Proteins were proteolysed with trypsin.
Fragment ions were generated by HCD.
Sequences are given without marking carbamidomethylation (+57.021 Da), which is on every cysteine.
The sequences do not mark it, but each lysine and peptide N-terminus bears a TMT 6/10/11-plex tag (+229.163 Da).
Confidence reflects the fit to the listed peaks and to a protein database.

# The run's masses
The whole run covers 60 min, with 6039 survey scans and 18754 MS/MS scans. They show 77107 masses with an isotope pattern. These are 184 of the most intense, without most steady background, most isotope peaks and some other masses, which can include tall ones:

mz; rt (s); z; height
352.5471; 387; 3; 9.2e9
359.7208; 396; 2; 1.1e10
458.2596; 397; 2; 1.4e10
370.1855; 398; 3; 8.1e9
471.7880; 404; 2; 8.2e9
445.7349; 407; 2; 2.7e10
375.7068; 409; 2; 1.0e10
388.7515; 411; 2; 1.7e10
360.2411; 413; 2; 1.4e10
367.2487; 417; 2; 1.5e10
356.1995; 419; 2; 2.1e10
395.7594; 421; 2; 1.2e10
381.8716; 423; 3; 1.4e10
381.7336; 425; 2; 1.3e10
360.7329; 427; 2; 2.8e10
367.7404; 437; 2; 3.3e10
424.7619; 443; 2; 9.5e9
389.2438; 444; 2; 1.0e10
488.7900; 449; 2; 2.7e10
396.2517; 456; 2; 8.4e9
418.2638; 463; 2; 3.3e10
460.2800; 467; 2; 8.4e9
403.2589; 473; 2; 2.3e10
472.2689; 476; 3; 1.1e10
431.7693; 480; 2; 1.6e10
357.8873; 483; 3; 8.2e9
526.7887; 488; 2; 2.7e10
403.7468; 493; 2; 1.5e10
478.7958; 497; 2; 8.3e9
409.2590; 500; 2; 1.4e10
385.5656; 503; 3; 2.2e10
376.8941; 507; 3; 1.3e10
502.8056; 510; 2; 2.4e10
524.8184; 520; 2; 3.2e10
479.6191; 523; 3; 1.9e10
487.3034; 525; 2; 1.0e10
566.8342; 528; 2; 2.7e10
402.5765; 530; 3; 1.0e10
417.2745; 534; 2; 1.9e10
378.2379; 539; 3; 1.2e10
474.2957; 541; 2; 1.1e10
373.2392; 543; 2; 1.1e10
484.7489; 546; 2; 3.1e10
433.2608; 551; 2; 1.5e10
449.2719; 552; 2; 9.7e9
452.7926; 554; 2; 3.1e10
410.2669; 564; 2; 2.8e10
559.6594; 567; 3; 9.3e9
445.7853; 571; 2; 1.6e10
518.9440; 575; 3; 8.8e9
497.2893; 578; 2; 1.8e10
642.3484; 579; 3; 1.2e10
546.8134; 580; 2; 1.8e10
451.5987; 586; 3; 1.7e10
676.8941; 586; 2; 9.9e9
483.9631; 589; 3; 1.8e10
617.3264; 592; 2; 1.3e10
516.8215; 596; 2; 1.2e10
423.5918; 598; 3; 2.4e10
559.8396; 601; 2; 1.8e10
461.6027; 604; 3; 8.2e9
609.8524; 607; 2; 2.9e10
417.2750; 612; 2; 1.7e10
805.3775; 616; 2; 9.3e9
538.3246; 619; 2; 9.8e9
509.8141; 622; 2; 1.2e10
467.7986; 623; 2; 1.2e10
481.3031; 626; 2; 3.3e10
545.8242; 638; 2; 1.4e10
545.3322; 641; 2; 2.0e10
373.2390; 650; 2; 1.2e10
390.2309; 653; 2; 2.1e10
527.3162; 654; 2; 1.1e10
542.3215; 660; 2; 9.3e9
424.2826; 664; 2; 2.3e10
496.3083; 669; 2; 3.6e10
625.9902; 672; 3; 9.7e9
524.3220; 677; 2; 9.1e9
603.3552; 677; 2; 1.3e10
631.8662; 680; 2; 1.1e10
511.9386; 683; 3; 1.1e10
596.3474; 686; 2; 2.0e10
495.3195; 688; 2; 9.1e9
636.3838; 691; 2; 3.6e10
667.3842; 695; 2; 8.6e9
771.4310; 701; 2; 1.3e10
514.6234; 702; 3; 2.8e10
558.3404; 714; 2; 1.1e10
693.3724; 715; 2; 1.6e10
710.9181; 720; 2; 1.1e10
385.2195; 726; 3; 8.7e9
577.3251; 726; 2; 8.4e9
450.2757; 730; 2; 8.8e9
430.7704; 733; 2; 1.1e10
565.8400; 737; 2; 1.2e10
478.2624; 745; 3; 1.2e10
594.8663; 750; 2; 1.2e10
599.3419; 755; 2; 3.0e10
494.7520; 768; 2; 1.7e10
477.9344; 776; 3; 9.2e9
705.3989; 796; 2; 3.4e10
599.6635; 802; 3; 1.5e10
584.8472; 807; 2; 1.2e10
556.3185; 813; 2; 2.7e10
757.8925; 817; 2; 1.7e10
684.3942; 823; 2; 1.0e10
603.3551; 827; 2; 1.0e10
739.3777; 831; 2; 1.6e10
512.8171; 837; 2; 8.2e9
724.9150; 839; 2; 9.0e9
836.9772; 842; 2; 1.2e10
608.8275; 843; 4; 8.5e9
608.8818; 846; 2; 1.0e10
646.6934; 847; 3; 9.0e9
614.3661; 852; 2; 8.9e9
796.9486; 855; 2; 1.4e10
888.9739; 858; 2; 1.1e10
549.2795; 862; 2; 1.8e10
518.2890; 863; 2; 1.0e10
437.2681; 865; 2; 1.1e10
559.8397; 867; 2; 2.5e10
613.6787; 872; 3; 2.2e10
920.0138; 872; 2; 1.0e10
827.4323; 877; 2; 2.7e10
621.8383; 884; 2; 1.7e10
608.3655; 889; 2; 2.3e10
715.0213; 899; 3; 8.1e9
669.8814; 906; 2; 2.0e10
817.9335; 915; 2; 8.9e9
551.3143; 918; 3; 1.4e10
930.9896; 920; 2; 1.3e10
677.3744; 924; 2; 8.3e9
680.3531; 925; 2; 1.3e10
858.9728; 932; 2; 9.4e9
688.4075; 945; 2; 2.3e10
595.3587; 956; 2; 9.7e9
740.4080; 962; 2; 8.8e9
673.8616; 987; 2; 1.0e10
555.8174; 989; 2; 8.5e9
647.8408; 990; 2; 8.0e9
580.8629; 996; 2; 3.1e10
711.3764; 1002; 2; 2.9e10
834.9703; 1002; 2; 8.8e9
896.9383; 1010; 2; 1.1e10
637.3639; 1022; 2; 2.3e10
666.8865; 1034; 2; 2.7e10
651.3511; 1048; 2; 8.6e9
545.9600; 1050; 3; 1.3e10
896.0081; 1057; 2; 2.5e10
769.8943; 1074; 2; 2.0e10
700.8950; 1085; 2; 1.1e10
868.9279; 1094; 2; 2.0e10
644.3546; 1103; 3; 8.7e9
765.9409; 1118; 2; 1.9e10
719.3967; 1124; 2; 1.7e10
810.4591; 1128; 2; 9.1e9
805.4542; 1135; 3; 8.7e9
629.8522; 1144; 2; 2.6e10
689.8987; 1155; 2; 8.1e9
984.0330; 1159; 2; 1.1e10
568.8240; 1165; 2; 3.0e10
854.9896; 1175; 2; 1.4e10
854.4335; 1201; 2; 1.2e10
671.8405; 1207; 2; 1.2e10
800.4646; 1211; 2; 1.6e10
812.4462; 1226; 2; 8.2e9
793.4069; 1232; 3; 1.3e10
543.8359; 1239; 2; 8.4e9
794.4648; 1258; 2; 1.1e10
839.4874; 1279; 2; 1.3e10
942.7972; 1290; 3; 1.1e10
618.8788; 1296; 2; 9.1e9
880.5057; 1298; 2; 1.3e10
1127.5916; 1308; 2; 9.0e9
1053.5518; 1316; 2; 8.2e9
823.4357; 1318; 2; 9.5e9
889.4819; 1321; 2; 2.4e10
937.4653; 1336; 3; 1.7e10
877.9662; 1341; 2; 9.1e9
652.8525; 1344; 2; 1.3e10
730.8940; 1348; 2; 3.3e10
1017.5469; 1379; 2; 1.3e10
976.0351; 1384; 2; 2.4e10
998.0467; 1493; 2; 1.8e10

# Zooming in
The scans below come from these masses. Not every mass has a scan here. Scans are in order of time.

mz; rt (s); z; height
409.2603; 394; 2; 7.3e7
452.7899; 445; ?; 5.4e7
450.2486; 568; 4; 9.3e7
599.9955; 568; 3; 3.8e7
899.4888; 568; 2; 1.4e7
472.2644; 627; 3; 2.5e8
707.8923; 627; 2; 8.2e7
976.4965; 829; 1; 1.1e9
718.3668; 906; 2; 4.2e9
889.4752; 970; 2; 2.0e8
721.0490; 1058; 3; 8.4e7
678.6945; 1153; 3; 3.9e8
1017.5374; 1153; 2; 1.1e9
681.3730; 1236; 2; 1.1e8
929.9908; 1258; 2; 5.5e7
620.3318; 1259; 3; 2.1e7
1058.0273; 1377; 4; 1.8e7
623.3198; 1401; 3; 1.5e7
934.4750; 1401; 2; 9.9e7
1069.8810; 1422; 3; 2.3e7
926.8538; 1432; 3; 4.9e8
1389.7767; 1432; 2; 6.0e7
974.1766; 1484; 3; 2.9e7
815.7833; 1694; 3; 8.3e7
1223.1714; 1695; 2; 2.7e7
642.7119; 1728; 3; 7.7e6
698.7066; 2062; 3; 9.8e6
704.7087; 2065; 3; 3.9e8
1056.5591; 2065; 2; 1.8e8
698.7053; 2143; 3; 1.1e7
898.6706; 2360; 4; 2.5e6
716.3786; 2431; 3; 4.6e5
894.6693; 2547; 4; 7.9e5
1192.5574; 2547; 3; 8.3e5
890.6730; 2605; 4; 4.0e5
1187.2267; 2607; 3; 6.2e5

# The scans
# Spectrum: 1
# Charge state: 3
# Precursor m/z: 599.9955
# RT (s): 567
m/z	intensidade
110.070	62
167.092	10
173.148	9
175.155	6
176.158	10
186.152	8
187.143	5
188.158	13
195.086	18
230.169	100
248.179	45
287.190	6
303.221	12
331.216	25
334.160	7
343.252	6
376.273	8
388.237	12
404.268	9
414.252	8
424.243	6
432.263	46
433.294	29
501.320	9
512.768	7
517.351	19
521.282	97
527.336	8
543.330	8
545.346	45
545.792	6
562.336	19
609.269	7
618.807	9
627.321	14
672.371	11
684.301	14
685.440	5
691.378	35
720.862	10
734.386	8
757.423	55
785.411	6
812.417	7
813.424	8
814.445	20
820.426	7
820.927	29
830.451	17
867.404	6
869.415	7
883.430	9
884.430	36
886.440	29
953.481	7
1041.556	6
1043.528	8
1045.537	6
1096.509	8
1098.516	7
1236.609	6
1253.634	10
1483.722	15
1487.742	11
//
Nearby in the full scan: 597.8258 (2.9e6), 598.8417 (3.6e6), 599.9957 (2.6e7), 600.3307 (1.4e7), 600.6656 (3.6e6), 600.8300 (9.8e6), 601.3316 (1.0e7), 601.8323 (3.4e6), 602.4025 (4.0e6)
Ions assigned: 376.273 y1, 433.294 y2, 562.336 y3, 691.378 y4, 424.243 y5++, 1041.556 y7, 521.282 y7++, 1253.634 y9, 627.321 y9++, 734.386 y11++, 331.216 b1, 432.263 b2, 545.346 b3, 757.423 b5, 814.445 b6, 830.451 y5-NH3, 512.768 y7-NH3++, 1236.609 y9-NH3, 618.807 y9-NH3++, 414.252 b2-H2O, 527.336 b3-H2O, 545.792 b8-NH3++, 303.221 a1, 404.268 a2, 517.351 a3, 167.092 int(GH-CO), 195.086 int(GH), 110.070 imm. H, 230.169 cleaved tag
Match: TTLPDGHREEGK, firm, 99%

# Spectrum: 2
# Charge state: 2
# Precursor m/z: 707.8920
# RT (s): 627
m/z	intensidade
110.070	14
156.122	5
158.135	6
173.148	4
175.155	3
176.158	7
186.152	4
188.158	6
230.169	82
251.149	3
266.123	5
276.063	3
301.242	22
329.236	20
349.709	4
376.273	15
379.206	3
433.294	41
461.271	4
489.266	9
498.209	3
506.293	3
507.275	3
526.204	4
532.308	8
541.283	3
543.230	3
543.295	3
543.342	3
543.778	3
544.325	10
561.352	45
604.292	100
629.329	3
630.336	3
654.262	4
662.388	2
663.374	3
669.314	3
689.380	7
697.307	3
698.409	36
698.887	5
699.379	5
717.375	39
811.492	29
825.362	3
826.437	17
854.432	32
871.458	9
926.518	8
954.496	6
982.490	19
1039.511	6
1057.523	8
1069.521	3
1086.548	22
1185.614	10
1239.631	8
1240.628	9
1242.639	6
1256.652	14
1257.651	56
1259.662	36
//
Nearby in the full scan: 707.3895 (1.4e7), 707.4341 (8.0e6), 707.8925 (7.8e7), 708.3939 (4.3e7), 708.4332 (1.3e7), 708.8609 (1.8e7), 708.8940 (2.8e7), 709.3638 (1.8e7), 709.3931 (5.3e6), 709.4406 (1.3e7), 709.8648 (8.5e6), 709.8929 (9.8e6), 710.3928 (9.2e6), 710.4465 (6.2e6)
Ions assigned: 376.273 y1, 433.294 y2, 561.352 y3, 698.409 y4, 349.709 y4++, 811.492 y5, 926.518 y6, 1086.548 y7, 543.778 y7++, 329.236 b1, 489.266 b2, 604.292 b3, 717.375 b4, 854.432 b5, 982.490 b6, 1039.511 b7, 543.342 y3-H2O, 544.325 y3-NH3, 1069.521 y7-NH3, 301.242 a1, 461.271 a2, 689.380 a4, 826.437 a5, 954.496 a6, 698.887 precursor-H2O++, 699.379 precursor-NH3++, 251.149 int(LH), 266.123 int(HQ), 276.063 int(CD), 379.206 int(LHQ), 526.204 int(CDLH), 110.070 imm. H, 230.169 cleaved tag
Match: VCDLHQGK, firm, 99%

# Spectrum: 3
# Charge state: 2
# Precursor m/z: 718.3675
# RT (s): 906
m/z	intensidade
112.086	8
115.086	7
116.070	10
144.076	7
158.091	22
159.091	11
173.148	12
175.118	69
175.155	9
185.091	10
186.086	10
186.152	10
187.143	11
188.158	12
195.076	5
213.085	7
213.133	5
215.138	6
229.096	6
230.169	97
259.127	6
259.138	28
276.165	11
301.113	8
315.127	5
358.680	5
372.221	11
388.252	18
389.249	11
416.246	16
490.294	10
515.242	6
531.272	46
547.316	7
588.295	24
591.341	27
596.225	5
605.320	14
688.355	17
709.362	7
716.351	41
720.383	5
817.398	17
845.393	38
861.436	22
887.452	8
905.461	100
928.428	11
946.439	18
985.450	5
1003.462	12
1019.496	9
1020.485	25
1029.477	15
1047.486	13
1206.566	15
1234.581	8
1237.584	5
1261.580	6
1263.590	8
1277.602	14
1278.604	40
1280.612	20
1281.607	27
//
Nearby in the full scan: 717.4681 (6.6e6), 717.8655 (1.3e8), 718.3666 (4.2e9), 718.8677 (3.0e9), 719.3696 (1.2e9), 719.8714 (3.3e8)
Ions assigned: 175.118 y1, 276.165 y2, 389.249 y3, 490.294 y4, 591.341 y5, 720.383 y6, 905.461 y8, 1020.485 y9, 416.246 b1, 531.272 b2, 588.295 b3, 716.351 b4, 845.393 b5, 946.439 b6, 1047.486 b7, 158.091 y1-NH3, 259.138 y2-NH3, 372.221 y3-NH3, 887.452 y8-H2O, 1003.462 y9-NH3, 928.428 b6-H2O, 1029.477 b7-H2O, 388.252 a1, 688.355 a4, 817.398 a5, 1019.496 a7, 709.362 precursor-H2O++, 186.086 int(GQ), 187.143 int(TL-CO), 215.138 int(TL), 301.113 int(DGQ), 315.127 int(GQE), 112.086 imm. R-NH3, 159.091 imm. W, 230.169 cleaved tag
Match: WDGQETTLTR, firm, 99%

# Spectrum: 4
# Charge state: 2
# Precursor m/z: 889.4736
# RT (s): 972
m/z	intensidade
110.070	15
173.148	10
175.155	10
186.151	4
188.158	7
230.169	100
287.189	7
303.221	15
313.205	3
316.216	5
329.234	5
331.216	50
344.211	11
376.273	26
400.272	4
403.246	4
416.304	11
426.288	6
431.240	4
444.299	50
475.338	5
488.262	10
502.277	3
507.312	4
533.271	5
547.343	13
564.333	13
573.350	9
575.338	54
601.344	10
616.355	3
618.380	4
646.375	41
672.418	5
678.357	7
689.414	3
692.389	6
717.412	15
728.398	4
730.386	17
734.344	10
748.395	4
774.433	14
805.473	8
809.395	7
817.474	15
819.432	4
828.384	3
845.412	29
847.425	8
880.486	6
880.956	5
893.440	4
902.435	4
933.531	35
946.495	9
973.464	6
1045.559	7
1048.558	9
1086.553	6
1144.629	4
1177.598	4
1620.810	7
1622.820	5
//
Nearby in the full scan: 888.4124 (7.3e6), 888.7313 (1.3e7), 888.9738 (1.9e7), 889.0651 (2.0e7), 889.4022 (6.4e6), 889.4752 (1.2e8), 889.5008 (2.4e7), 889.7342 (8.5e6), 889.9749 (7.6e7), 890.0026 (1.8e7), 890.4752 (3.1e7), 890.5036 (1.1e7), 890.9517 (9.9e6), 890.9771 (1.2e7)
Ions assigned: 376.273 y1, 507.312 y2, 564.333 y3, 692.389 y4, 805.473 y5, 933.531 y7, 1048.558 y8, 1177.598 y9, 344.211 b1, 431.240 b2, 488.262 b3, 601.344 b4, 730.386 b5, 845.412 b6, 902.435 b7, 973.464 b8, 1086.553 b9, 828.384 b6-NH3, 316.216 a1, 403.246 a2, 573.350 a4, 880.956 precursor-NH3++, 230.169 cleaved tag
Match: NSGIEN[Deamidated]GALQGMK, firm, 99%

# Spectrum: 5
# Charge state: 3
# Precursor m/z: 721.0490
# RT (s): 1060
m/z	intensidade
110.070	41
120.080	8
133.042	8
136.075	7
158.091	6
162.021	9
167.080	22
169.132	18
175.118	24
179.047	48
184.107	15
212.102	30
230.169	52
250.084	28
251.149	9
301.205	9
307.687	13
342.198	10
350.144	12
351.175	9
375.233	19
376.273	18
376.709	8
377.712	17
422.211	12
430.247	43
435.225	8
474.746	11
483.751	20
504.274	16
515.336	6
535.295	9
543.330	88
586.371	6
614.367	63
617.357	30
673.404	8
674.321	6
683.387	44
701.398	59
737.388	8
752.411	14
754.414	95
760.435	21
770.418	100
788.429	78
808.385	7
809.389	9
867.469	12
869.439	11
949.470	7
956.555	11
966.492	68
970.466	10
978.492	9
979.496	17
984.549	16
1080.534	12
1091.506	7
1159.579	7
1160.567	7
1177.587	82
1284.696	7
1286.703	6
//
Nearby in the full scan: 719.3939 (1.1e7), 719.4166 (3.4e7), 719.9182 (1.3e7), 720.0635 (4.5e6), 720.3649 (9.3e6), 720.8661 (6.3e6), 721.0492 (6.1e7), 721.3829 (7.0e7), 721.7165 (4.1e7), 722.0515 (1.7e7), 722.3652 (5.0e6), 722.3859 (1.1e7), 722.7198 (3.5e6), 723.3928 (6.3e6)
Ions assigned: 175.118 y1, 375.233 y3, 504.274 y4, 617.357 y5, 754.414 y6, 377.712 y6++, 869.439 y7, 435.225 y7++, 966.492 y8, 483.751 y8++, 1080.534 y9, 1177.587 y10, 301.205 b1, 430.247 b2, 543.330 b3, 614.367 b4, 701.398 b5, 788.429 b6, 984.549 b8, 158.091 y1-NH3, 737.388 y6-NH3, 949.470 y8-NH3, 474.746 y8-H2O++, 1159.579 y10-H2O, 1160.567 y10-NH3, 683.387 b5-H2O, 770.418 b6-H2O, 867.469 b7-H2O, 515.336 a3, 586.371 a4, 673.404 a5, 760.435 a6, 956.555 a8, 184.107 int(PN-CO), 212.102 int(PN), 251.149 int(HL), 350.144 int(PDH), 674.321 int(PNPDHL), 110.070 imm. H, 230.169 cleaved tag
Match: AELASSPVPNPDHLESLR, firm, 99%

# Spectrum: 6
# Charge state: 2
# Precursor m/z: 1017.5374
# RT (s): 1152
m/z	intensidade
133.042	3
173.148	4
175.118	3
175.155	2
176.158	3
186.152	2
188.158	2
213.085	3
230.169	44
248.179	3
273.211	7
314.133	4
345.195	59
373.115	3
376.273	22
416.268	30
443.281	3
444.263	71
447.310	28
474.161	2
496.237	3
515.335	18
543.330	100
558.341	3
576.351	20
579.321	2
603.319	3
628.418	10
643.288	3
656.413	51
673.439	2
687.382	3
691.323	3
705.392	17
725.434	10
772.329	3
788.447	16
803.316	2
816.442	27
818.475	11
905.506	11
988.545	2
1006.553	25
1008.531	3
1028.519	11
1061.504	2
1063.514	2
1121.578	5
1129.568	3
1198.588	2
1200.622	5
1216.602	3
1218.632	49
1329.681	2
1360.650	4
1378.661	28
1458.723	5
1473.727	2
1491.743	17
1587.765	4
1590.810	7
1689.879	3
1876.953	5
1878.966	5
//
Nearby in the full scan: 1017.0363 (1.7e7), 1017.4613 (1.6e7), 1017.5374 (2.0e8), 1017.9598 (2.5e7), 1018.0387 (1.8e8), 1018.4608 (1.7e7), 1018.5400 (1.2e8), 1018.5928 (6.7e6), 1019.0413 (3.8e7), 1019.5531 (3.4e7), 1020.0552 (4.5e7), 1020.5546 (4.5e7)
Ions assigned: 376.273 y1, 447.310 y2, 576.351 y3, 705.392 y4, 818.475 y5, 905.506 y6, 1006.553 y7, 1121.578 y8, 1218.632 y9, 1378.661 y10, 1491.743 y11, 1590.810 y12, 1689.879 y13, 345.195 b1, 444.263 b2, 543.330 b3, 656.413 b4, 816.442 b5, 1028.519 b7, 1129.568 b8, 1216.602 b9, 1329.681 b10, 1458.723 b11, 1587.765 b12, 558.341 y3-H2O, 687.382 y4-H2O, 988.545 y7-H2O, 1200.622 y9-H2O, 1360.650 y10-H2O, 1473.727 y11-H2O, 1198.588 b9-H2O, 416.268 a2, 515.335 a3, 628.418 a4, 788.447 a5, 1008.531 precursor-H2O++, 213.085 int(PD), 314.133 int(PDT), 373.115 int(CPD), 474.161 int(CPDT), 643.288 int(PDTSLE), 133.042 imm. C(cam), 230.169 cleaved tag
Match: DVVICPDTSLEEAK, firm, 99%

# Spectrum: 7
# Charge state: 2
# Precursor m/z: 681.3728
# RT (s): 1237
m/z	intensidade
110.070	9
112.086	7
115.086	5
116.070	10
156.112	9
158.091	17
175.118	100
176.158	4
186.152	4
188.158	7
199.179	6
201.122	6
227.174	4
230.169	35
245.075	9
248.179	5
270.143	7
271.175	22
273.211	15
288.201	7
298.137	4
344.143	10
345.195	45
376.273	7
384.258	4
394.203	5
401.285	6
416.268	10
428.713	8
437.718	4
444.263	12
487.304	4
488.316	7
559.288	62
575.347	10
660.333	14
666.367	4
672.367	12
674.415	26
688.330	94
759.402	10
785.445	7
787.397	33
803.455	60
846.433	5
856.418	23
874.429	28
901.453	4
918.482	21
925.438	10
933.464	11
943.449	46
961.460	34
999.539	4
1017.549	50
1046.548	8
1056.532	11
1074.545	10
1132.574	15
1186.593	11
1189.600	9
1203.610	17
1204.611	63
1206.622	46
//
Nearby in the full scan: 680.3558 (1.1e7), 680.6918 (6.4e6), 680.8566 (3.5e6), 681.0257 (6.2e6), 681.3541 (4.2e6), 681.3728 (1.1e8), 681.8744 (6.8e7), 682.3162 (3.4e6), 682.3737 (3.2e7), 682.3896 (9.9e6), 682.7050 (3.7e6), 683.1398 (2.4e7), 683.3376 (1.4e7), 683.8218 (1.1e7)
Ions assigned: 175.118 y1, 288.201 y2, 401.285 y3, 488.316 y4, 575.347 y5, 674.415 y6, 803.455 y7, 918.482 y8, 1017.549 y9, 345.195 b1, 444.263 b2, 559.288 b3, 688.330 b4, 787.397 b5, 874.429 b6, 961.460 b7, 1074.545 b8, 158.091 y1-NH3, 271.175 y2-NH3, 384.258 y3-NH3, 785.445 y7-H2O, 901.453 y8-NH3, 999.539 y9-H2O, 856.418 b6-H2O, 943.449 b7-H2O, 1056.532 b8-H2O, 416.268 a2, 660.333 a4, 759.402 a5, 846.433 a6, 933.464 a7, 1046.548 a8, 672.367 precursor-H2O++, 199.179 int(LL-CO), 201.122 int(SL), 227.174 int(LL), 245.075 int(DE), 344.143 int(VDE), 112.086 imm. R-NH3, 230.169 cleaved tag
Match: DVDEVSSLLR, firm, 99%

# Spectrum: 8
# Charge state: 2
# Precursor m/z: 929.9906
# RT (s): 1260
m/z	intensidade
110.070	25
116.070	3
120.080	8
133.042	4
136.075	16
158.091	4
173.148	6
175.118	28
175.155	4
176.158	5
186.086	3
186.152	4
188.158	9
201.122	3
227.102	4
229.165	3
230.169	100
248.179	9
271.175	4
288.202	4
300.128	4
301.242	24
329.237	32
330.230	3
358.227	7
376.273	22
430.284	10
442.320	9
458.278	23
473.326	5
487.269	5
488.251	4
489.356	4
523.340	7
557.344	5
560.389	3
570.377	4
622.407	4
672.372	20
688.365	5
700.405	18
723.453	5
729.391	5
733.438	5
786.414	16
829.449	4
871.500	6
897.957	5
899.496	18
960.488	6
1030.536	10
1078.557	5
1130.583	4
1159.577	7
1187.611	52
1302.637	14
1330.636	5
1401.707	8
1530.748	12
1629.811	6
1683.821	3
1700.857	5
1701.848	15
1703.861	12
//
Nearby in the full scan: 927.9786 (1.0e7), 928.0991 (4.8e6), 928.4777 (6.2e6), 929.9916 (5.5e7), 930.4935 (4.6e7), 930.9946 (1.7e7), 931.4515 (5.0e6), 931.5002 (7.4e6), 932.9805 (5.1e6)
Ions assigned: 175.118 y1, 288.202 y2, 700.405 y7, 829.449 y8, 960.488 y9, 1130.583 y11, 1187.611 y12, 1302.637 y13, 1401.707 y14, 1530.748 y15, 329.237 b1, 458.278 b2, 557.344 b3, 672.372 b4, 729.391 b5, 786.414 b6, 899.496 b7, 1030.536 b8, 1159.577 b9, 1330.636 b12, 158.091 y1-NH3, 271.175 y2-NH3, 301.242 a1, 430.284 a2, 871.500 a7, 186.086 int(GQ), 300.128 int(GGGQ), 230.169 cleaved tag
Match: VEVDGGIMEGGGQILR, firm, 99%

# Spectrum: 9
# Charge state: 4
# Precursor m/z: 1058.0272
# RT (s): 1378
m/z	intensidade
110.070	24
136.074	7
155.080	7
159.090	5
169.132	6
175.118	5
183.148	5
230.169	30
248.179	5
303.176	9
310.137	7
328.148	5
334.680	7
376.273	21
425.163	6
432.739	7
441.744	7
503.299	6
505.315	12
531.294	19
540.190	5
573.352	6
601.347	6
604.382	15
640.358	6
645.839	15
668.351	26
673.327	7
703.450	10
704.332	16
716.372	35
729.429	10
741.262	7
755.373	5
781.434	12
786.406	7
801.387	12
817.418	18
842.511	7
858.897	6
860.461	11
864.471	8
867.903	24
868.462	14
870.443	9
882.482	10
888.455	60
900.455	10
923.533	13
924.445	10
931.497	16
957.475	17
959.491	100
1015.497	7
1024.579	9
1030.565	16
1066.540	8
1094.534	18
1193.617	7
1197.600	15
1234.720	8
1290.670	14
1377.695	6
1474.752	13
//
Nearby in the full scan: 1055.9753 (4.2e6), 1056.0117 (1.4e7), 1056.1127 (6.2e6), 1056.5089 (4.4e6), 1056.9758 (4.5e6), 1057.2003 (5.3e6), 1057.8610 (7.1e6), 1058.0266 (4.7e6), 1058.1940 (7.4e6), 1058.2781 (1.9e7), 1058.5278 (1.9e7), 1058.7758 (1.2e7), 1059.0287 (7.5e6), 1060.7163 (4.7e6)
Ions assigned: 175.118 y1, 303.176 y3, 755.373 y7, 868.462 y8, 1193.617 y11, 1290.670 y12, 645.839 y12++, 1377.695 y13, 1474.752 y14, 786.406 y15++, 673.327 b4, 801.387 b6, 900.455 b7, 957.475 b8, 1094.534 b9, 704.332 b12++, 867.903 b15++, 924.445 b16++, 858.897 b15-H2O++, 1015.497 b18-H2O++, 1066.540 a9, 310.137 int(EPT-H2O), 328.148 int(EPT), 110.070 imm. H, 230.169 cleaved tag
Match: AENEAGVGHPSEPTEILSIEDPVGPPSPPLDLHVTDAGR, good, 90%

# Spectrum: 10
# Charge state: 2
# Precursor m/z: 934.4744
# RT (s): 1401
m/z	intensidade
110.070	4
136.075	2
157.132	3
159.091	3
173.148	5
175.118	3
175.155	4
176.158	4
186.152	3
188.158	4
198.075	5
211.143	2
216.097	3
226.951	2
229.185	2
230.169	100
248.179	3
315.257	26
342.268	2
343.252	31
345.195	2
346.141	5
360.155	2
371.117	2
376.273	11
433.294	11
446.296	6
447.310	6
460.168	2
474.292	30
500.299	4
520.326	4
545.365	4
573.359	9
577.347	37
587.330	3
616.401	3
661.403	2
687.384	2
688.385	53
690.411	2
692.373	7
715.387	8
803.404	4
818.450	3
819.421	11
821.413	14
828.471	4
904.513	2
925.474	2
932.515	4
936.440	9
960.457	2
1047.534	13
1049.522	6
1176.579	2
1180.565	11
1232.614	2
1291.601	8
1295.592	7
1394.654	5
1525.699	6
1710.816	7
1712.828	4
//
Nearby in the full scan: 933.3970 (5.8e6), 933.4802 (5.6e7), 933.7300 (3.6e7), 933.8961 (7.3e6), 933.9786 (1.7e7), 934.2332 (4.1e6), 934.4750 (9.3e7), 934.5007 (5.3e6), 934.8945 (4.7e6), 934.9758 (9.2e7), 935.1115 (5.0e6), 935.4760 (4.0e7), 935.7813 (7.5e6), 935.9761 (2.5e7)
Ions assigned: 376.273 y1, 433.294 y2, 520.326 y3, 577.347 y4, 692.373 y5, 821.413 y6, 936.440 y7, 1049.522 y8, 1180.565 y9, 1295.592 y10, 1394.654 y11, 1525.699 y12, 343.252 b1, 474.292 b2, 573.359 b3, 688.385 b4, 819.421 b5, 932.515 b6, 1047.534 b7, 1176.579 b8, 1291.601 b9, 803.404 y6-H2O, 315.257 a1, 446.296 a2, 545.365 a3, 904.513 a6, 925.474 precursor-H2O++, 346.141 int(MVD), 360.155 int(DML), 230.169 cleaved tag
Match: IMVDMLDEDGSGK, firm, 99%

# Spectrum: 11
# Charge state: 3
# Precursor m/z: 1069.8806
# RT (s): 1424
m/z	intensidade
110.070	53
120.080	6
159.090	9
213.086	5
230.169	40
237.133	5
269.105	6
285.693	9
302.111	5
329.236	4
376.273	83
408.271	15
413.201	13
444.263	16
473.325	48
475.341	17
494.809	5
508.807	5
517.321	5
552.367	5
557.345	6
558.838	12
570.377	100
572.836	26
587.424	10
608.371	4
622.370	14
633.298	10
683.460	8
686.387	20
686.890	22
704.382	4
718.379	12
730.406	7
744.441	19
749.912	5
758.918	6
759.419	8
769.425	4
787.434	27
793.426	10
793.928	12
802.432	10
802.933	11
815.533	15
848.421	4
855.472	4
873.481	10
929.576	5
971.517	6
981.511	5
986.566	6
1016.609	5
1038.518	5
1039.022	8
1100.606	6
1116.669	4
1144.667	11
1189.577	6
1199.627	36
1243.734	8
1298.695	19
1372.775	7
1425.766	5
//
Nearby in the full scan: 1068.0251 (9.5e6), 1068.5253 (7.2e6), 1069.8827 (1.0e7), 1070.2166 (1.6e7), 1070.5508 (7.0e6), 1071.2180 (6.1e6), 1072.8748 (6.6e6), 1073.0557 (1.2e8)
Ions assigned: 376.273 y1, 475.341 y2, 744.441 y5, 873.481 y6, 986.566 y7, 1100.606 y8, 1425.766 y11, 329.236 b1, 444.263 b2, 557.345 b3, 686.387 b4, 787.434 b5, 971.517 b7, 1199.627 b9, 1298.695 b10, 718.379 b11++, 848.421 b13++, 855.472 y6-H2O, 704.382 y11-H2O++, 769.425 b5-H2O, 213.086 int(PD), 237.133 int(VH), 269.105 int(HM), 413.201 int(PSLD), 110.070 imm. H, 230.169 cleaved tag
Match: VDLETPSLDVHMESPDINIEGPDVK, firm, 99%

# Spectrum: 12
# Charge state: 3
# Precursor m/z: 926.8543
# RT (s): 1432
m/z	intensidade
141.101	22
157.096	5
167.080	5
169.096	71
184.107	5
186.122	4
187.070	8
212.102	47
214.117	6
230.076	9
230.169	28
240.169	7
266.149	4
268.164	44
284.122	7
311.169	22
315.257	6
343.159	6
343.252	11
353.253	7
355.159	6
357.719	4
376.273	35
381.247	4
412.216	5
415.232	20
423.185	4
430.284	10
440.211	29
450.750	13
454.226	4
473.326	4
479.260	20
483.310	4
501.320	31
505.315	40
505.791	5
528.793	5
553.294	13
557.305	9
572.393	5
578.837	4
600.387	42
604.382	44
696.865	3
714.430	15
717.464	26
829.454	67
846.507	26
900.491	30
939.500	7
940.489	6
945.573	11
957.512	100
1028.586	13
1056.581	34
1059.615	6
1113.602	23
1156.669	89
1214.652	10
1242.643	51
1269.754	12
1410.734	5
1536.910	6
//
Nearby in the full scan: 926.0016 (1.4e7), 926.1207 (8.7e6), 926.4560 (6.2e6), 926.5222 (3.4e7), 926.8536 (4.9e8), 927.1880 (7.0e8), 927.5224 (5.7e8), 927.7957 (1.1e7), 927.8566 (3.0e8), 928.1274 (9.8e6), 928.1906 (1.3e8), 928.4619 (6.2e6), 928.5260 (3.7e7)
Ions assigned: 376.273 y1, 505.315 y2, 604.382 y3, 717.464 y4, 846.507 y5, 945.573 y6, 1059.615 y7, 1156.669 y8, 578.837 y8++, 1269.754 y9, 1536.910 y12, 343.252 b1, 430.284 b2, 501.320 b3, 600.387 b4, 714.430 b5, 829.454 b6, 900.491 b7, 957.512 b8, 1056.581 b9, 1113.602 b10, 1242.643 b11, 1410.734 b13, 483.310 b3-H2O, 939.500 b8-H2O, 940.489 b8-NH3, 315.257 a1, 473.326 a3, 572.393 a4, 1028.586 a9, 1214.652 a11, 141.101 int(PA-CO), 157.096 int(GV), 169.096 int(PA), 184.107 int(PN-CO), 186.122 int(VN-CO), 187.070 int(DA), 212.102 int(PN), 214.117 int(VN), 230.076 int(ND), 268.164 int(PAV), 284.122 int(GEP), 311.169 int(PNV), 343.159 int(NVE), 355.159 int(GEPA), 381.247 int(PAVI), 440.211 int(PNVE), 553.294 int(PNVEI), 230.169 cleaved tag
Match: ISAVNDAGVGEPAVIPNVEIVEK, firm, 99%

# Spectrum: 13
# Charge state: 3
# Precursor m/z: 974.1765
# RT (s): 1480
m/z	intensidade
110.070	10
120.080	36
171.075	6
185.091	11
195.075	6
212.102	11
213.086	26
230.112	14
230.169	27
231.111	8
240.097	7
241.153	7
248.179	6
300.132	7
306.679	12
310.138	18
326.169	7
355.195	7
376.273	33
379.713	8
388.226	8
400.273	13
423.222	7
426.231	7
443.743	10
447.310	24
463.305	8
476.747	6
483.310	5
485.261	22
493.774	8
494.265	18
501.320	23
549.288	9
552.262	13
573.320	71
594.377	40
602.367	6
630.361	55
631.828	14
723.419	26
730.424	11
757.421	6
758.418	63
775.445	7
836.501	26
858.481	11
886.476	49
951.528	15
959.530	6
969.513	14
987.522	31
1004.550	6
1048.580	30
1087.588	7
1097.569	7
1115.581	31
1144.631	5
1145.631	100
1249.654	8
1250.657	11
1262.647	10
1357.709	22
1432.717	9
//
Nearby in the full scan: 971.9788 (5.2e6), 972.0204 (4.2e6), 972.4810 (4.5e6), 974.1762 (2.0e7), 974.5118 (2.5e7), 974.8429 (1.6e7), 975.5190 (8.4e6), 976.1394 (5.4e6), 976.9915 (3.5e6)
Ions assigned: 376.273 y1, 447.310 y2, 594.377 y3, 723.419 y4, 836.501 y5, 951.528 y6, 1048.580 y7, 1145.631 y8, 573.320 y8++, 1357.709 y10, 400.273 b2, 501.320 b3, 630.361 b4, 758.418 b5, 886.476 b6, 987.522 b7, 1115.581 b8, 1262.647 b9, 483.310 b3-H2O, 969.513 b7-H2O, 1097.569 b8-H2O, 1432.717 b11-H2O, 602.367 a4, 730.424 a5, 858.481 a6, 959.530 a7, 1087.588 a8, 185.091 int(PD-CO), 212.102 int(QT-H2O), 213.086 int(PD), 230.112 int(QT), 310.138 int(PDP), 326.169 int(LPD), 423.222 int(LPDP), 552.262 int(PPDLE), 120.080 imm. F, 230.169 cleaved tag
Match: GLTEQQTQFTSLPDPPDLEFAK, firm, 98%

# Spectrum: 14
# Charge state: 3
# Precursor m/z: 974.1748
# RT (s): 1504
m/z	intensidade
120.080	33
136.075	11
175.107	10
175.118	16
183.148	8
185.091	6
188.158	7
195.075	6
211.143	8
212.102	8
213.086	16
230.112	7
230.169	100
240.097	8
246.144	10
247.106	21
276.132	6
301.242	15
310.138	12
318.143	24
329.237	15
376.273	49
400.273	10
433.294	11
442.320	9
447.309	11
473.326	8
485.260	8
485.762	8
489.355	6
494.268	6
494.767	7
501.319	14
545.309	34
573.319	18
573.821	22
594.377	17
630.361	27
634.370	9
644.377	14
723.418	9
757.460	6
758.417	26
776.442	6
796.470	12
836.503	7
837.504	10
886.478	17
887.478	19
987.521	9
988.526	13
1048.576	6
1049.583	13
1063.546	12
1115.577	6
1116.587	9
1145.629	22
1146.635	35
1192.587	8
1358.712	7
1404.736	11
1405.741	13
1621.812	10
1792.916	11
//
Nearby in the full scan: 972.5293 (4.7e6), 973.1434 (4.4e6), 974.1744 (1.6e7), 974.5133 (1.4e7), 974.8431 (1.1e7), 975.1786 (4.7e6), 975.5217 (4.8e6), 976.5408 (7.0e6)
Same precursor as scan 13 and at about the same time. Shared peaks include scan 13's y1, y2, y3, y4, y5, y7, y8 and y8++.
Ions assigned: 376.273 y1, 447.309 y2, 594.377 y3, 723.418 y4, 836.503 y5, 1048.576 y7, 1145.629 y8, 573.319 y8++, 400.273 b2, 501.319 b3, 630.361 b4, 758.417 b5, 886.478 b6, 987.521 b7, 1115.577 b8, 473.326 a3, 310.138 int(PDP), 120.080 imm. F, 230.169 cleaved tag, 573.821 y8++ M+1, 887.478 b6 M+1
Match: GLTEQQTQFTSLPDPPDLEFAK, good, 95%

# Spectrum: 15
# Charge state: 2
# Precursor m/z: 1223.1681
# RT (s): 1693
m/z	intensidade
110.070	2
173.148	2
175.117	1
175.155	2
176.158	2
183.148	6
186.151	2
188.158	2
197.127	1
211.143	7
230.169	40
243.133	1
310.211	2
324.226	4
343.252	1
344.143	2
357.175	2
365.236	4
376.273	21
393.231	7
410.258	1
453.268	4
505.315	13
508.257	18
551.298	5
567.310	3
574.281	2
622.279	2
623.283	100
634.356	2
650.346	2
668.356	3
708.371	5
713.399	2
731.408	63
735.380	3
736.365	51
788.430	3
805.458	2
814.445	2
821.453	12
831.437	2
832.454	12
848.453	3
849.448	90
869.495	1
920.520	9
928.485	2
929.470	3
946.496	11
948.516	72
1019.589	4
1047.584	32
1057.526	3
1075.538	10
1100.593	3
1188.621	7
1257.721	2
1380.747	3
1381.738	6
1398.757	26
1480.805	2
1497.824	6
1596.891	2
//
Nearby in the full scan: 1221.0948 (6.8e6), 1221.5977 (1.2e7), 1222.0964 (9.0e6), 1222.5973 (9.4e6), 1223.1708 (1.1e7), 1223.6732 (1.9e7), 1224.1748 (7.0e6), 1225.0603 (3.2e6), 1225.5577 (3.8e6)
Ions assigned: 376.273 y1, 505.315 y2, 634.356 y3, 731.408 y4, 832.454 y5, 946.496 y6, 1075.538 y7, 1188.621 y8, 1398.757 y10, 1497.824 y11, 1596.891 y12, 393.231 b1, 508.257 b2, 623.283 b3, 736.365 b4, 849.448 b5, 948.516 b6, 1047.584 b7, 1257.721 b9, 713.399 y4-H2O, 814.445 y5-H2O, 928.485 y6-H2O, 929.470 y6-NH3, 1057.526 y7-H2O, 1380.747 y10-H2O, 1381.738 y10-NH3, 1480.805 y11-NH3, 831.437 b5-H2O, 365.236 a1, 708.371 a4, 821.453 a5, 920.520 a6, 1019.589 a7, 183.148 int(PI-CO), 197.127 int(VP), 211.143 int(PI), 243.133 int(IE), 310.211 int(VPI), 324.226 int(PII), 344.143 int(DDI), 357.175 int(IEN), 453.268 int(PIIE), 567.310 int(PIIEN), 668.356 int(PIIENT), 230.169 cleaved tag
Match: YDDILVVPIIENTPEEK, firm, 99%

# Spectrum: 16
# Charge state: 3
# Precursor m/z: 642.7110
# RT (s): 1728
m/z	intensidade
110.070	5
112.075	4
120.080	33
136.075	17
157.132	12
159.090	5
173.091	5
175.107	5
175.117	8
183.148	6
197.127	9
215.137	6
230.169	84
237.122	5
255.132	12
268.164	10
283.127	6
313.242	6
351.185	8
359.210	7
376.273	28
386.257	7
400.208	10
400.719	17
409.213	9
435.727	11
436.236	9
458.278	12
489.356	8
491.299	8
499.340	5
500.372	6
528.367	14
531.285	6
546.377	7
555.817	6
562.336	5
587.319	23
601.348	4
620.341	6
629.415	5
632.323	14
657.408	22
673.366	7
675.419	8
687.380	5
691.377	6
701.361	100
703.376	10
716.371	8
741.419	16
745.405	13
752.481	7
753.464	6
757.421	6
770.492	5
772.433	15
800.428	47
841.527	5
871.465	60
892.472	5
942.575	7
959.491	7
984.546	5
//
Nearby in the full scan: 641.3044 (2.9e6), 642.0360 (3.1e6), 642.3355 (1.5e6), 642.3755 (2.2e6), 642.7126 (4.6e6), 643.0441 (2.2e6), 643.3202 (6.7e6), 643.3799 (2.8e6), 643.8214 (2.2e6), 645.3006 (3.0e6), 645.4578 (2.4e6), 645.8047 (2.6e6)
Ions assigned: 376.273 y1, 489.356 y2, 546.377 y3, 657.408 y4, 770.492 y5, 841.527 y6, 942.575 y7, 359.210 b1, 458.278 b2, 587.319 b3, 701.361 b4, 800.428 b5, 871.465 b6, 984.546 b7, 528.367 y3-H2O, 752.481 y5-H2O, 753.464 y5-NH3, 673.366 a4, 772.433 a5, 173.091 int(TA), 197.127 int(IT-H2O), 215.137 int(IT), 230.169 cleaved tag
Match: EVENVAITALE[Dehydrated]GLK, fair, 70%; EVENVAIT[Dehydrated]ALEGLK, speculative, 5%

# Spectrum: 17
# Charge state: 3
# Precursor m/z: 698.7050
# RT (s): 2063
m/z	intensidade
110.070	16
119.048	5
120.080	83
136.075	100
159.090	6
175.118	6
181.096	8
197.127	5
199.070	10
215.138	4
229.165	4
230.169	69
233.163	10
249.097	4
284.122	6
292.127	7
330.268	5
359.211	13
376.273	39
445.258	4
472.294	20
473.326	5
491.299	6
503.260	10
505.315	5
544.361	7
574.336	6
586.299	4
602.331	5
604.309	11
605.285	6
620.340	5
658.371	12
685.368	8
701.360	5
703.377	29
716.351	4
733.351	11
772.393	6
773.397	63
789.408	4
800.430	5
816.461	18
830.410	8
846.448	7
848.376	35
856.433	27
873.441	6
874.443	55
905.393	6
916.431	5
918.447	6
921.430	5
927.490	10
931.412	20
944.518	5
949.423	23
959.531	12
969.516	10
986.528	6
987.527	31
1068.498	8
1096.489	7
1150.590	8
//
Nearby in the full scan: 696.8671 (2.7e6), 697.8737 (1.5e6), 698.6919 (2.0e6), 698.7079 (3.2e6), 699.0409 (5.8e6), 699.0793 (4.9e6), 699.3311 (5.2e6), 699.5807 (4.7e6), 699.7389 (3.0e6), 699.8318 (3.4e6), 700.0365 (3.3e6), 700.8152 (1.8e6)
Ions assigned: 376.273 y1, 491.299 y2, 574.336 y3, 703.377 y4, 816.461 y5, 944.518 y6, 359.211 b1, 472.294 b2, 658.371 b3, 773.397 b4, 874.443 b5, 987.527 b6, 1150.590 b7, 685.368 y4-H2O, 927.490 y6-NH3, 856.433 b5-H2O, 969.516 b6-H2O, 846.448 a5, 959.531 a6, 197.127 int(TL-H2O), 199.070 int(T[Dehydrated]D), 215.138 int(TL), 292.127 int(YQ), 136.075 imm. Y, 159.090 imm. W, 230.169 cleaved tag
Match: ELWDTLYQLET[Dehydrated]DK, fair, 75%; ELWDTLYQLE[Dehydrated]TDK, speculative, 10%

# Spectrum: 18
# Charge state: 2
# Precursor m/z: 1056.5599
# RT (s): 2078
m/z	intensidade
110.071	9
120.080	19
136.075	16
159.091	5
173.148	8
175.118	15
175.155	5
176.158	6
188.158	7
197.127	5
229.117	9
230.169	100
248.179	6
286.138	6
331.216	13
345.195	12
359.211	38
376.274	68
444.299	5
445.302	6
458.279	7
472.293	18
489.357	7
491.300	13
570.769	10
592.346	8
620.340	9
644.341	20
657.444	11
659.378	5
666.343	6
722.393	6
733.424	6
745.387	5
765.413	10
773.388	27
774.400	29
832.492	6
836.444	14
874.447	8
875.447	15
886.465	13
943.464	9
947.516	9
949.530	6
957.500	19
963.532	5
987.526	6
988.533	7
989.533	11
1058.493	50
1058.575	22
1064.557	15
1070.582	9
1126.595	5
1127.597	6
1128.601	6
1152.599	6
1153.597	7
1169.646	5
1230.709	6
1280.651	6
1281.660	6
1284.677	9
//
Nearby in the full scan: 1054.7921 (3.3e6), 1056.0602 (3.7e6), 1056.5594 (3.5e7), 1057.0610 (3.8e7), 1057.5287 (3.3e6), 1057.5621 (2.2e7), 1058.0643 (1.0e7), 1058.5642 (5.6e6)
Ions assigned: 376.274 y1, 491.300 y2, 592.346 y3, 359.211 b1, 472.293 b2, 874.447 b5, 987.526 b6, 331.216 a1, 444.299 a2, 136.075 imm. Y, 159.091 imm. W, 230.169 cleaved tag, 988.533 b6 M+1
Match: ELWDTLYQLETDK, firm, 99%

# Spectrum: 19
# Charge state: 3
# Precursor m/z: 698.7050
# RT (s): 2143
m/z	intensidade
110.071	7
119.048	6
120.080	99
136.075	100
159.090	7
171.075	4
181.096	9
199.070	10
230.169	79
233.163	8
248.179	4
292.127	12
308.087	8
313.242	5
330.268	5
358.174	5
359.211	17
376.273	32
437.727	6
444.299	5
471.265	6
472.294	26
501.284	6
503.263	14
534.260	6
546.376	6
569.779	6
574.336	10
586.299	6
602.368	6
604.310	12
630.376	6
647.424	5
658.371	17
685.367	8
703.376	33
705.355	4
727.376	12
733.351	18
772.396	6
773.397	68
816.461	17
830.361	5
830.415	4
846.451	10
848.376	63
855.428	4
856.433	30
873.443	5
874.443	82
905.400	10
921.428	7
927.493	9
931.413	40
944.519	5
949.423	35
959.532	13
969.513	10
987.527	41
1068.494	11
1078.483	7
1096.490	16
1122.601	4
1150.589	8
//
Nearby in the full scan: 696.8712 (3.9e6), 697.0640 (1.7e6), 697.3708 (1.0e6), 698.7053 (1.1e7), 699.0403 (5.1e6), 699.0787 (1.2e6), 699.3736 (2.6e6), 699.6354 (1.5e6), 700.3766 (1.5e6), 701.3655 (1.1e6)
Compared with scan 18, this peptide measures about 18.01 Da lighter. Shared peaks include that scan's b1, b2, b5, b6 and y1. Moved by the same mass: scan 18's y3 to 574.336.
Ions assigned: 376.273 y1, 574.336 y3, 703.376 y4, 816.461 y5, 944.519 y6, 359.211 b1, 472.294 b2, 658.371 b3, 773.397 b4, 874.443 b5, 987.527 b6, 1150.589 b7, 685.367 y4-H2O, 927.493 y6-NH3, 856.433 b5-H2O, 969.513 b6-H2O, 444.299 a2, 630.376 a3, 846.451 a5, 959.532 a6, 1122.601 a7, 171.075 int(T[Dehydrated]D-CO), 199.070 int(T[Dehydrated]D), 292.127 int(YQ), 136.075 imm. Y, 159.090 imm. W, 230.169 cleaved tag
Match: ELWDTLYQLET[Dehydrated]DK, tentative, 55%; ELWDTLYQLETD[Dehydrated]K, speculative, 25%; ELWDTLYQLE[Dehydrated]TDK, speculative, 10%

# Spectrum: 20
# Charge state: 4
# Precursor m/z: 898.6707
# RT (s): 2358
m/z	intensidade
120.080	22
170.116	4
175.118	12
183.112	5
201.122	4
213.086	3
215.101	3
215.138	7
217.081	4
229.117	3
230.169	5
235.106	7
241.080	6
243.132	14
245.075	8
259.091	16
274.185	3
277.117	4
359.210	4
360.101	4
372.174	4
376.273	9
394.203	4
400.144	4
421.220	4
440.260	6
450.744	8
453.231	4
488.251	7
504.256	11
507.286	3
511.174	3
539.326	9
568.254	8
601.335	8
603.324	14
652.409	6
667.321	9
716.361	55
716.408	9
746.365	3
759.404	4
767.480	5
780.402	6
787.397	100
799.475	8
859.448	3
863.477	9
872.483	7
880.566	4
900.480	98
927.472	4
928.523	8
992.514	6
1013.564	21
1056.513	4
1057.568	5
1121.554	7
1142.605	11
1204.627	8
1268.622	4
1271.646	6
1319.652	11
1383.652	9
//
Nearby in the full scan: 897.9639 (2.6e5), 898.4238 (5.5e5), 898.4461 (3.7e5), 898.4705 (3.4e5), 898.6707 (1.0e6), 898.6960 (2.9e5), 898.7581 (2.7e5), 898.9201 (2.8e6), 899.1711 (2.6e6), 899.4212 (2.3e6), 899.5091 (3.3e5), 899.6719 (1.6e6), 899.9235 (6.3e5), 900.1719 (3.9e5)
Ions assigned: 175.118 y1, 274.185 y2, 421.220 y3, 568.254 y4, 667.321 y5, 780.402 y6, 927.472 y7, 1056.513 y8, 359.210 b1, 488.251 b2, 601.335 b3, 716.361 b4, 787.397 b5, 900.480 b6, 1013.564 b7, 1142.605 b8, 1271.646 b9, 504.256 y4-CH4SO, 603.324 y5-CH4SO, 716.408 y6-CH4SO, 863.477 y7-CH4SO, 992.514 y8-CH4SO, 1121.554 y9-CH4SO, 1268.622 y10-CH4SO, 1383.652 y11-CH4SO, 759.404 a5, 872.483 a6, 201.122 int(LD-CO), 215.101 int(VD), 215.138 int(TI), 217.081 int(DE-CO), 229.117 int(LD), 241.080 int(EE-H2O), 243.132 int(EL), 245.075 int(DE), 259.091 int(EE), 277.117 int(FE), 360.101 int(DED), 372.174 int(IEE), 120.080 imm. F, 230.169 cleaved tag
Match: EELDAIIEEVDEDGSGTIDFEEFLVM[Oxidation]M[Oxidation]VR, firm, 99%

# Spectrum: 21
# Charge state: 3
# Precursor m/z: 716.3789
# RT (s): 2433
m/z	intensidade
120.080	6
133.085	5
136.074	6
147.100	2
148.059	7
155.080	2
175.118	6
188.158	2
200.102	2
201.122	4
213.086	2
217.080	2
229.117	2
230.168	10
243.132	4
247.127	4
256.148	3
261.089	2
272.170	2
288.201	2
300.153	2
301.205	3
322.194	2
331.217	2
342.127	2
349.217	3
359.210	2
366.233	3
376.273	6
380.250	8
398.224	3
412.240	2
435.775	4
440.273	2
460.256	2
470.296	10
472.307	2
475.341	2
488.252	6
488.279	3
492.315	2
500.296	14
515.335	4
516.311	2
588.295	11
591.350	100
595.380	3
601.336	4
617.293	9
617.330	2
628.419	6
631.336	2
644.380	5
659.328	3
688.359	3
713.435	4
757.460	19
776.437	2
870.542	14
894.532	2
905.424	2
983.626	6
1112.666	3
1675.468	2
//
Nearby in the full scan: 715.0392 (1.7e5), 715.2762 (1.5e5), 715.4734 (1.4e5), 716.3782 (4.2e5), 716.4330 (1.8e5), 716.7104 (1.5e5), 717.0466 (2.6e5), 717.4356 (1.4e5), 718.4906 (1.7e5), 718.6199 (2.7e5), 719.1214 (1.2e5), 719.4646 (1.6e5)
Ions assigned: 148.059 y1, 247.127 y2, 301.205 b1, 515.335 b3, 628.419 b4, 757.460 b5, 870.542 b6, 983.626 b7, 1112.666 b8, 229.117 y2-H2O, 230.168 cleaved tag
Match: ALTLELLEETVQAMEVE, firm, 99%

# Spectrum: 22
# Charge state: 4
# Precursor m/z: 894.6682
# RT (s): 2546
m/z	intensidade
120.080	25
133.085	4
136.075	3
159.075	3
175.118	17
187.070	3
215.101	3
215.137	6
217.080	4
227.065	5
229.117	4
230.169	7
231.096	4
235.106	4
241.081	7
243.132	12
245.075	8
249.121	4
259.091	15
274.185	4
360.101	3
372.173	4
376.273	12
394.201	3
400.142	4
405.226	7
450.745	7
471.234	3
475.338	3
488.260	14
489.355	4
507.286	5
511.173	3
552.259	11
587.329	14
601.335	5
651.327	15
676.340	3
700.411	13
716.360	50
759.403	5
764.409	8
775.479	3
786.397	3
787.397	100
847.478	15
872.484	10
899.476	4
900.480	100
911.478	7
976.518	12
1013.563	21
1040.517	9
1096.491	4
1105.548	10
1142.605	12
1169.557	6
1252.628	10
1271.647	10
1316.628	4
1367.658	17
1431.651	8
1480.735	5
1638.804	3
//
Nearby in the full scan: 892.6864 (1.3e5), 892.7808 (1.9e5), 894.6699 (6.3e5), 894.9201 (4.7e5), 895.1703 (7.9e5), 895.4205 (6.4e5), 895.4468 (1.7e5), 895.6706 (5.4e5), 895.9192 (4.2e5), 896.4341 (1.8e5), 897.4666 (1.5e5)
Relative to scan 20, the neutral mass is about 16.01 Da lighter. The peaks in common include scan 20's b4, b5, b6, b7, b8, b9, y1 and y2. Moved by the same mass: scan 20's y6 to 764.409, y7 to 911.478, y8 to 1040.517.
Ions assigned: 175.118 y1, 274.185 y2, 405.226 y3, 552.259 y4, 651.327 y5, 764.409 y6, 911.478 y7, 1040.517 y8, 1169.557 y9, 1316.628 y10, 1431.651 y11, 601.335 b3, 716.360 b4, 787.397 b5, 900.480 b6, 1013.563 b7, 1142.605 b8, 1271.647 b9, 488.260 y4-CH4SO, 587.329 y5-CH4SO, 700.411 y6-CH4SO, 847.478 y7-CH4SO, 976.518 y8-CH4SO, 1252.628 y10-CH4SO, 1367.658 y11-CH4SO, 1480.735 y12-CH4SO, 1638.804 y14-CH4SO, 759.403 a5, 872.484 a6, 159.075 int(GT), 187.070 int(DA), 215.101 int(VD), 215.137 int(TI), 217.080 int(DE-CO), 227.065 int(DE-H2O), 229.117 int(LD), 231.096 int(EE-CO), 241.081 int(EE-H2O), 243.132 int(EL), 245.075 int(DE), 259.091 int(EE), 360.101 int(DED), 372.173 int(IEE), 120.080 imm. F, 230.169 cleaved tag
Match: EELDAIIEEVDEDGSGTIDFEEFLVM[Oxidation]MVR, good, 90%; EELDAIIEEVDEDGSGTIDFEEFLVMM[Oxidation]VR, speculative, 5%

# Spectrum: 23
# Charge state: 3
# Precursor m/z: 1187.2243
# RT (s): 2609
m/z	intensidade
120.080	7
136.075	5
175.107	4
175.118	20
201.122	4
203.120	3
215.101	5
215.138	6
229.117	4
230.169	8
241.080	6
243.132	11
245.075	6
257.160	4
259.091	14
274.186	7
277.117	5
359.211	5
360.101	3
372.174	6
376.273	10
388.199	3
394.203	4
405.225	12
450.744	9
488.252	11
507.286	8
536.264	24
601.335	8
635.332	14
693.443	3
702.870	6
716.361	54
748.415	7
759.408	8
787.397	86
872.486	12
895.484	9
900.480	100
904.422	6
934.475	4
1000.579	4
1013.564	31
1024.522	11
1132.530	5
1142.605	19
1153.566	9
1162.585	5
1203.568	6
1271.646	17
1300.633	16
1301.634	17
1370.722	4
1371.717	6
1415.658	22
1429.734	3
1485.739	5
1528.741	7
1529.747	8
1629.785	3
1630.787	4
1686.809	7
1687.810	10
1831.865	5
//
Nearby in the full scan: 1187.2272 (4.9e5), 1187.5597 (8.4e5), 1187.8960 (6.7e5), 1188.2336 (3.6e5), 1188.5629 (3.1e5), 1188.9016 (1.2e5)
Relative to scan 22, this peptide measures about 15.99 Da lighter. Recurring here: that scan's b5, b6, b7, b8, b9, y1, y2 and y3. Shifted by that mass: that scan's y4 to 536.264, y5 to 635.332, y6 to 748.415, y7 to 895.484, y8 to 1024.522.
Ions assigned: 175.118 y1, 274.186 y2, 405.225 y3, 536.264 y4, 635.332 y5, 748.415 y6, 895.484 y7, 1024.522 y8, 1153.566 y9, 1300.633 y10, 1415.658 y11, 1528.741 y12, 1629.785 y13, 1686.809 y14, 359.211 b1, 488.252 b2, 601.335 b3, 716.361 b4, 787.397 b5, 900.480 b6, 1013.564 b7, 1142.605 b8, 1271.646 b9, 1370.722 b10, 1485.739 b11, 257.160 y2-NH3, 388.199 y3-NH3, 872.486 a6, 201.122 int(LD-CO), 215.101 int(VD), 215.138 int(TI), 229.117 int(LD), 241.080 int(EE-H2O), 243.132 int(EL), 245.075 int(DE), 259.091 int(EE), 277.117 int(FE), 360.101 int(DED), 372.174 int(IEE), 120.080 imm. F, 230.169 cleaved tag, 1301.634 y10 M+1, 1371.717 b10 M+1, 1529.747 y12 M+1, 1630.787 y13 M+1, 1687.810 y14 M+1
Match: EELDAIIEEVDEDGSGTIDFEEFLVMMVR, firm, 99%

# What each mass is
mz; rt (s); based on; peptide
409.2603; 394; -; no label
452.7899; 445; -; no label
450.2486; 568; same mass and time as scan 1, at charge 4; TTLPDGHREEGK
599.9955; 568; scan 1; TTLPDGHREEGK
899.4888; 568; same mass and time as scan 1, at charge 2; TTLPDGHREEGK
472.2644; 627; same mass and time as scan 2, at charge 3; VCDLHQGK
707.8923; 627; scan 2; VCDLHQGK
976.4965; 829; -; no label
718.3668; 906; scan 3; WDGQETTLTR
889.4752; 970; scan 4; NSGIEN[Deamidated]GALQGMK
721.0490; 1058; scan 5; AELASSPVPNPDHLESLR
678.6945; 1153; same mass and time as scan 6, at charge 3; DVVICPDTSLEEAK
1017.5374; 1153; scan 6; DVVICPDTSLEEAK
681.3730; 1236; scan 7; DVDEVSSLLR
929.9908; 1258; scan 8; VEVDGGIMEGGGQILR
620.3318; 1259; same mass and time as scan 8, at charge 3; VEVDGGIMEGGGQILR
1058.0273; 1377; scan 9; AENEAGVGHPSEPTEILSIEDPVGPPSPPLDLHVTDAGR
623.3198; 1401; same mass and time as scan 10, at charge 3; IMVDMLDEDGSGK
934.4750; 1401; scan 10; IMVDMLDEDGSGK
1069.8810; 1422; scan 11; VDLETPSLDVHMESPDINIEGPDVK
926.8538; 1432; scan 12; ISAVNDAGVGEPAVIPNVEIVEK
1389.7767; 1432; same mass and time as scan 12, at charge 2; ISAVNDAGVGEPAVIPNVEIVEK
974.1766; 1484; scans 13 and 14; GLTEQQTQFTSLPDPPDLEFAK
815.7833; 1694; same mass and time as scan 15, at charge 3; YDDILVVPIIENTPEEK
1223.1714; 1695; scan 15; YDDILVVPIIENTPEEK
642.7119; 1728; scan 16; EVENVAITALE[Dehydrated]GLK (uncertain)
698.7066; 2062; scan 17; ELWDTLYQLET[Dehydrated]DK (site uncertain)
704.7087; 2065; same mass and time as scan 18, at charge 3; ELWDTLYQLETDK
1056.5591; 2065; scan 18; ELWDTLYQLETDK
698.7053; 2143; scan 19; ELWDTLYQLET[Dehydrated]DK (site uncertain)
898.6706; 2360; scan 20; EELDAIIEEVDEDGSGTIDFEEFLVM[Oxidation]M[Oxidation]VR
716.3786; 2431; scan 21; ALTLELLEETVQAMEVE
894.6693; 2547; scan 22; EELDAIIEEVDEDGSGTIDFEEFLVM[Oxidation]MVR (site uncertain)
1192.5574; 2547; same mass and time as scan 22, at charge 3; EELDAIIEEVDEDGSGTIDFEEFLVM[Oxidation]MVR (site uncertain)
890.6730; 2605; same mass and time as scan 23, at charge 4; EELDAIIEEVDEDGSGTIDFEEFLVMMVR
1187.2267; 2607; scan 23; EELDAIIEEVDEDGSGTIDFEEFLVMMVR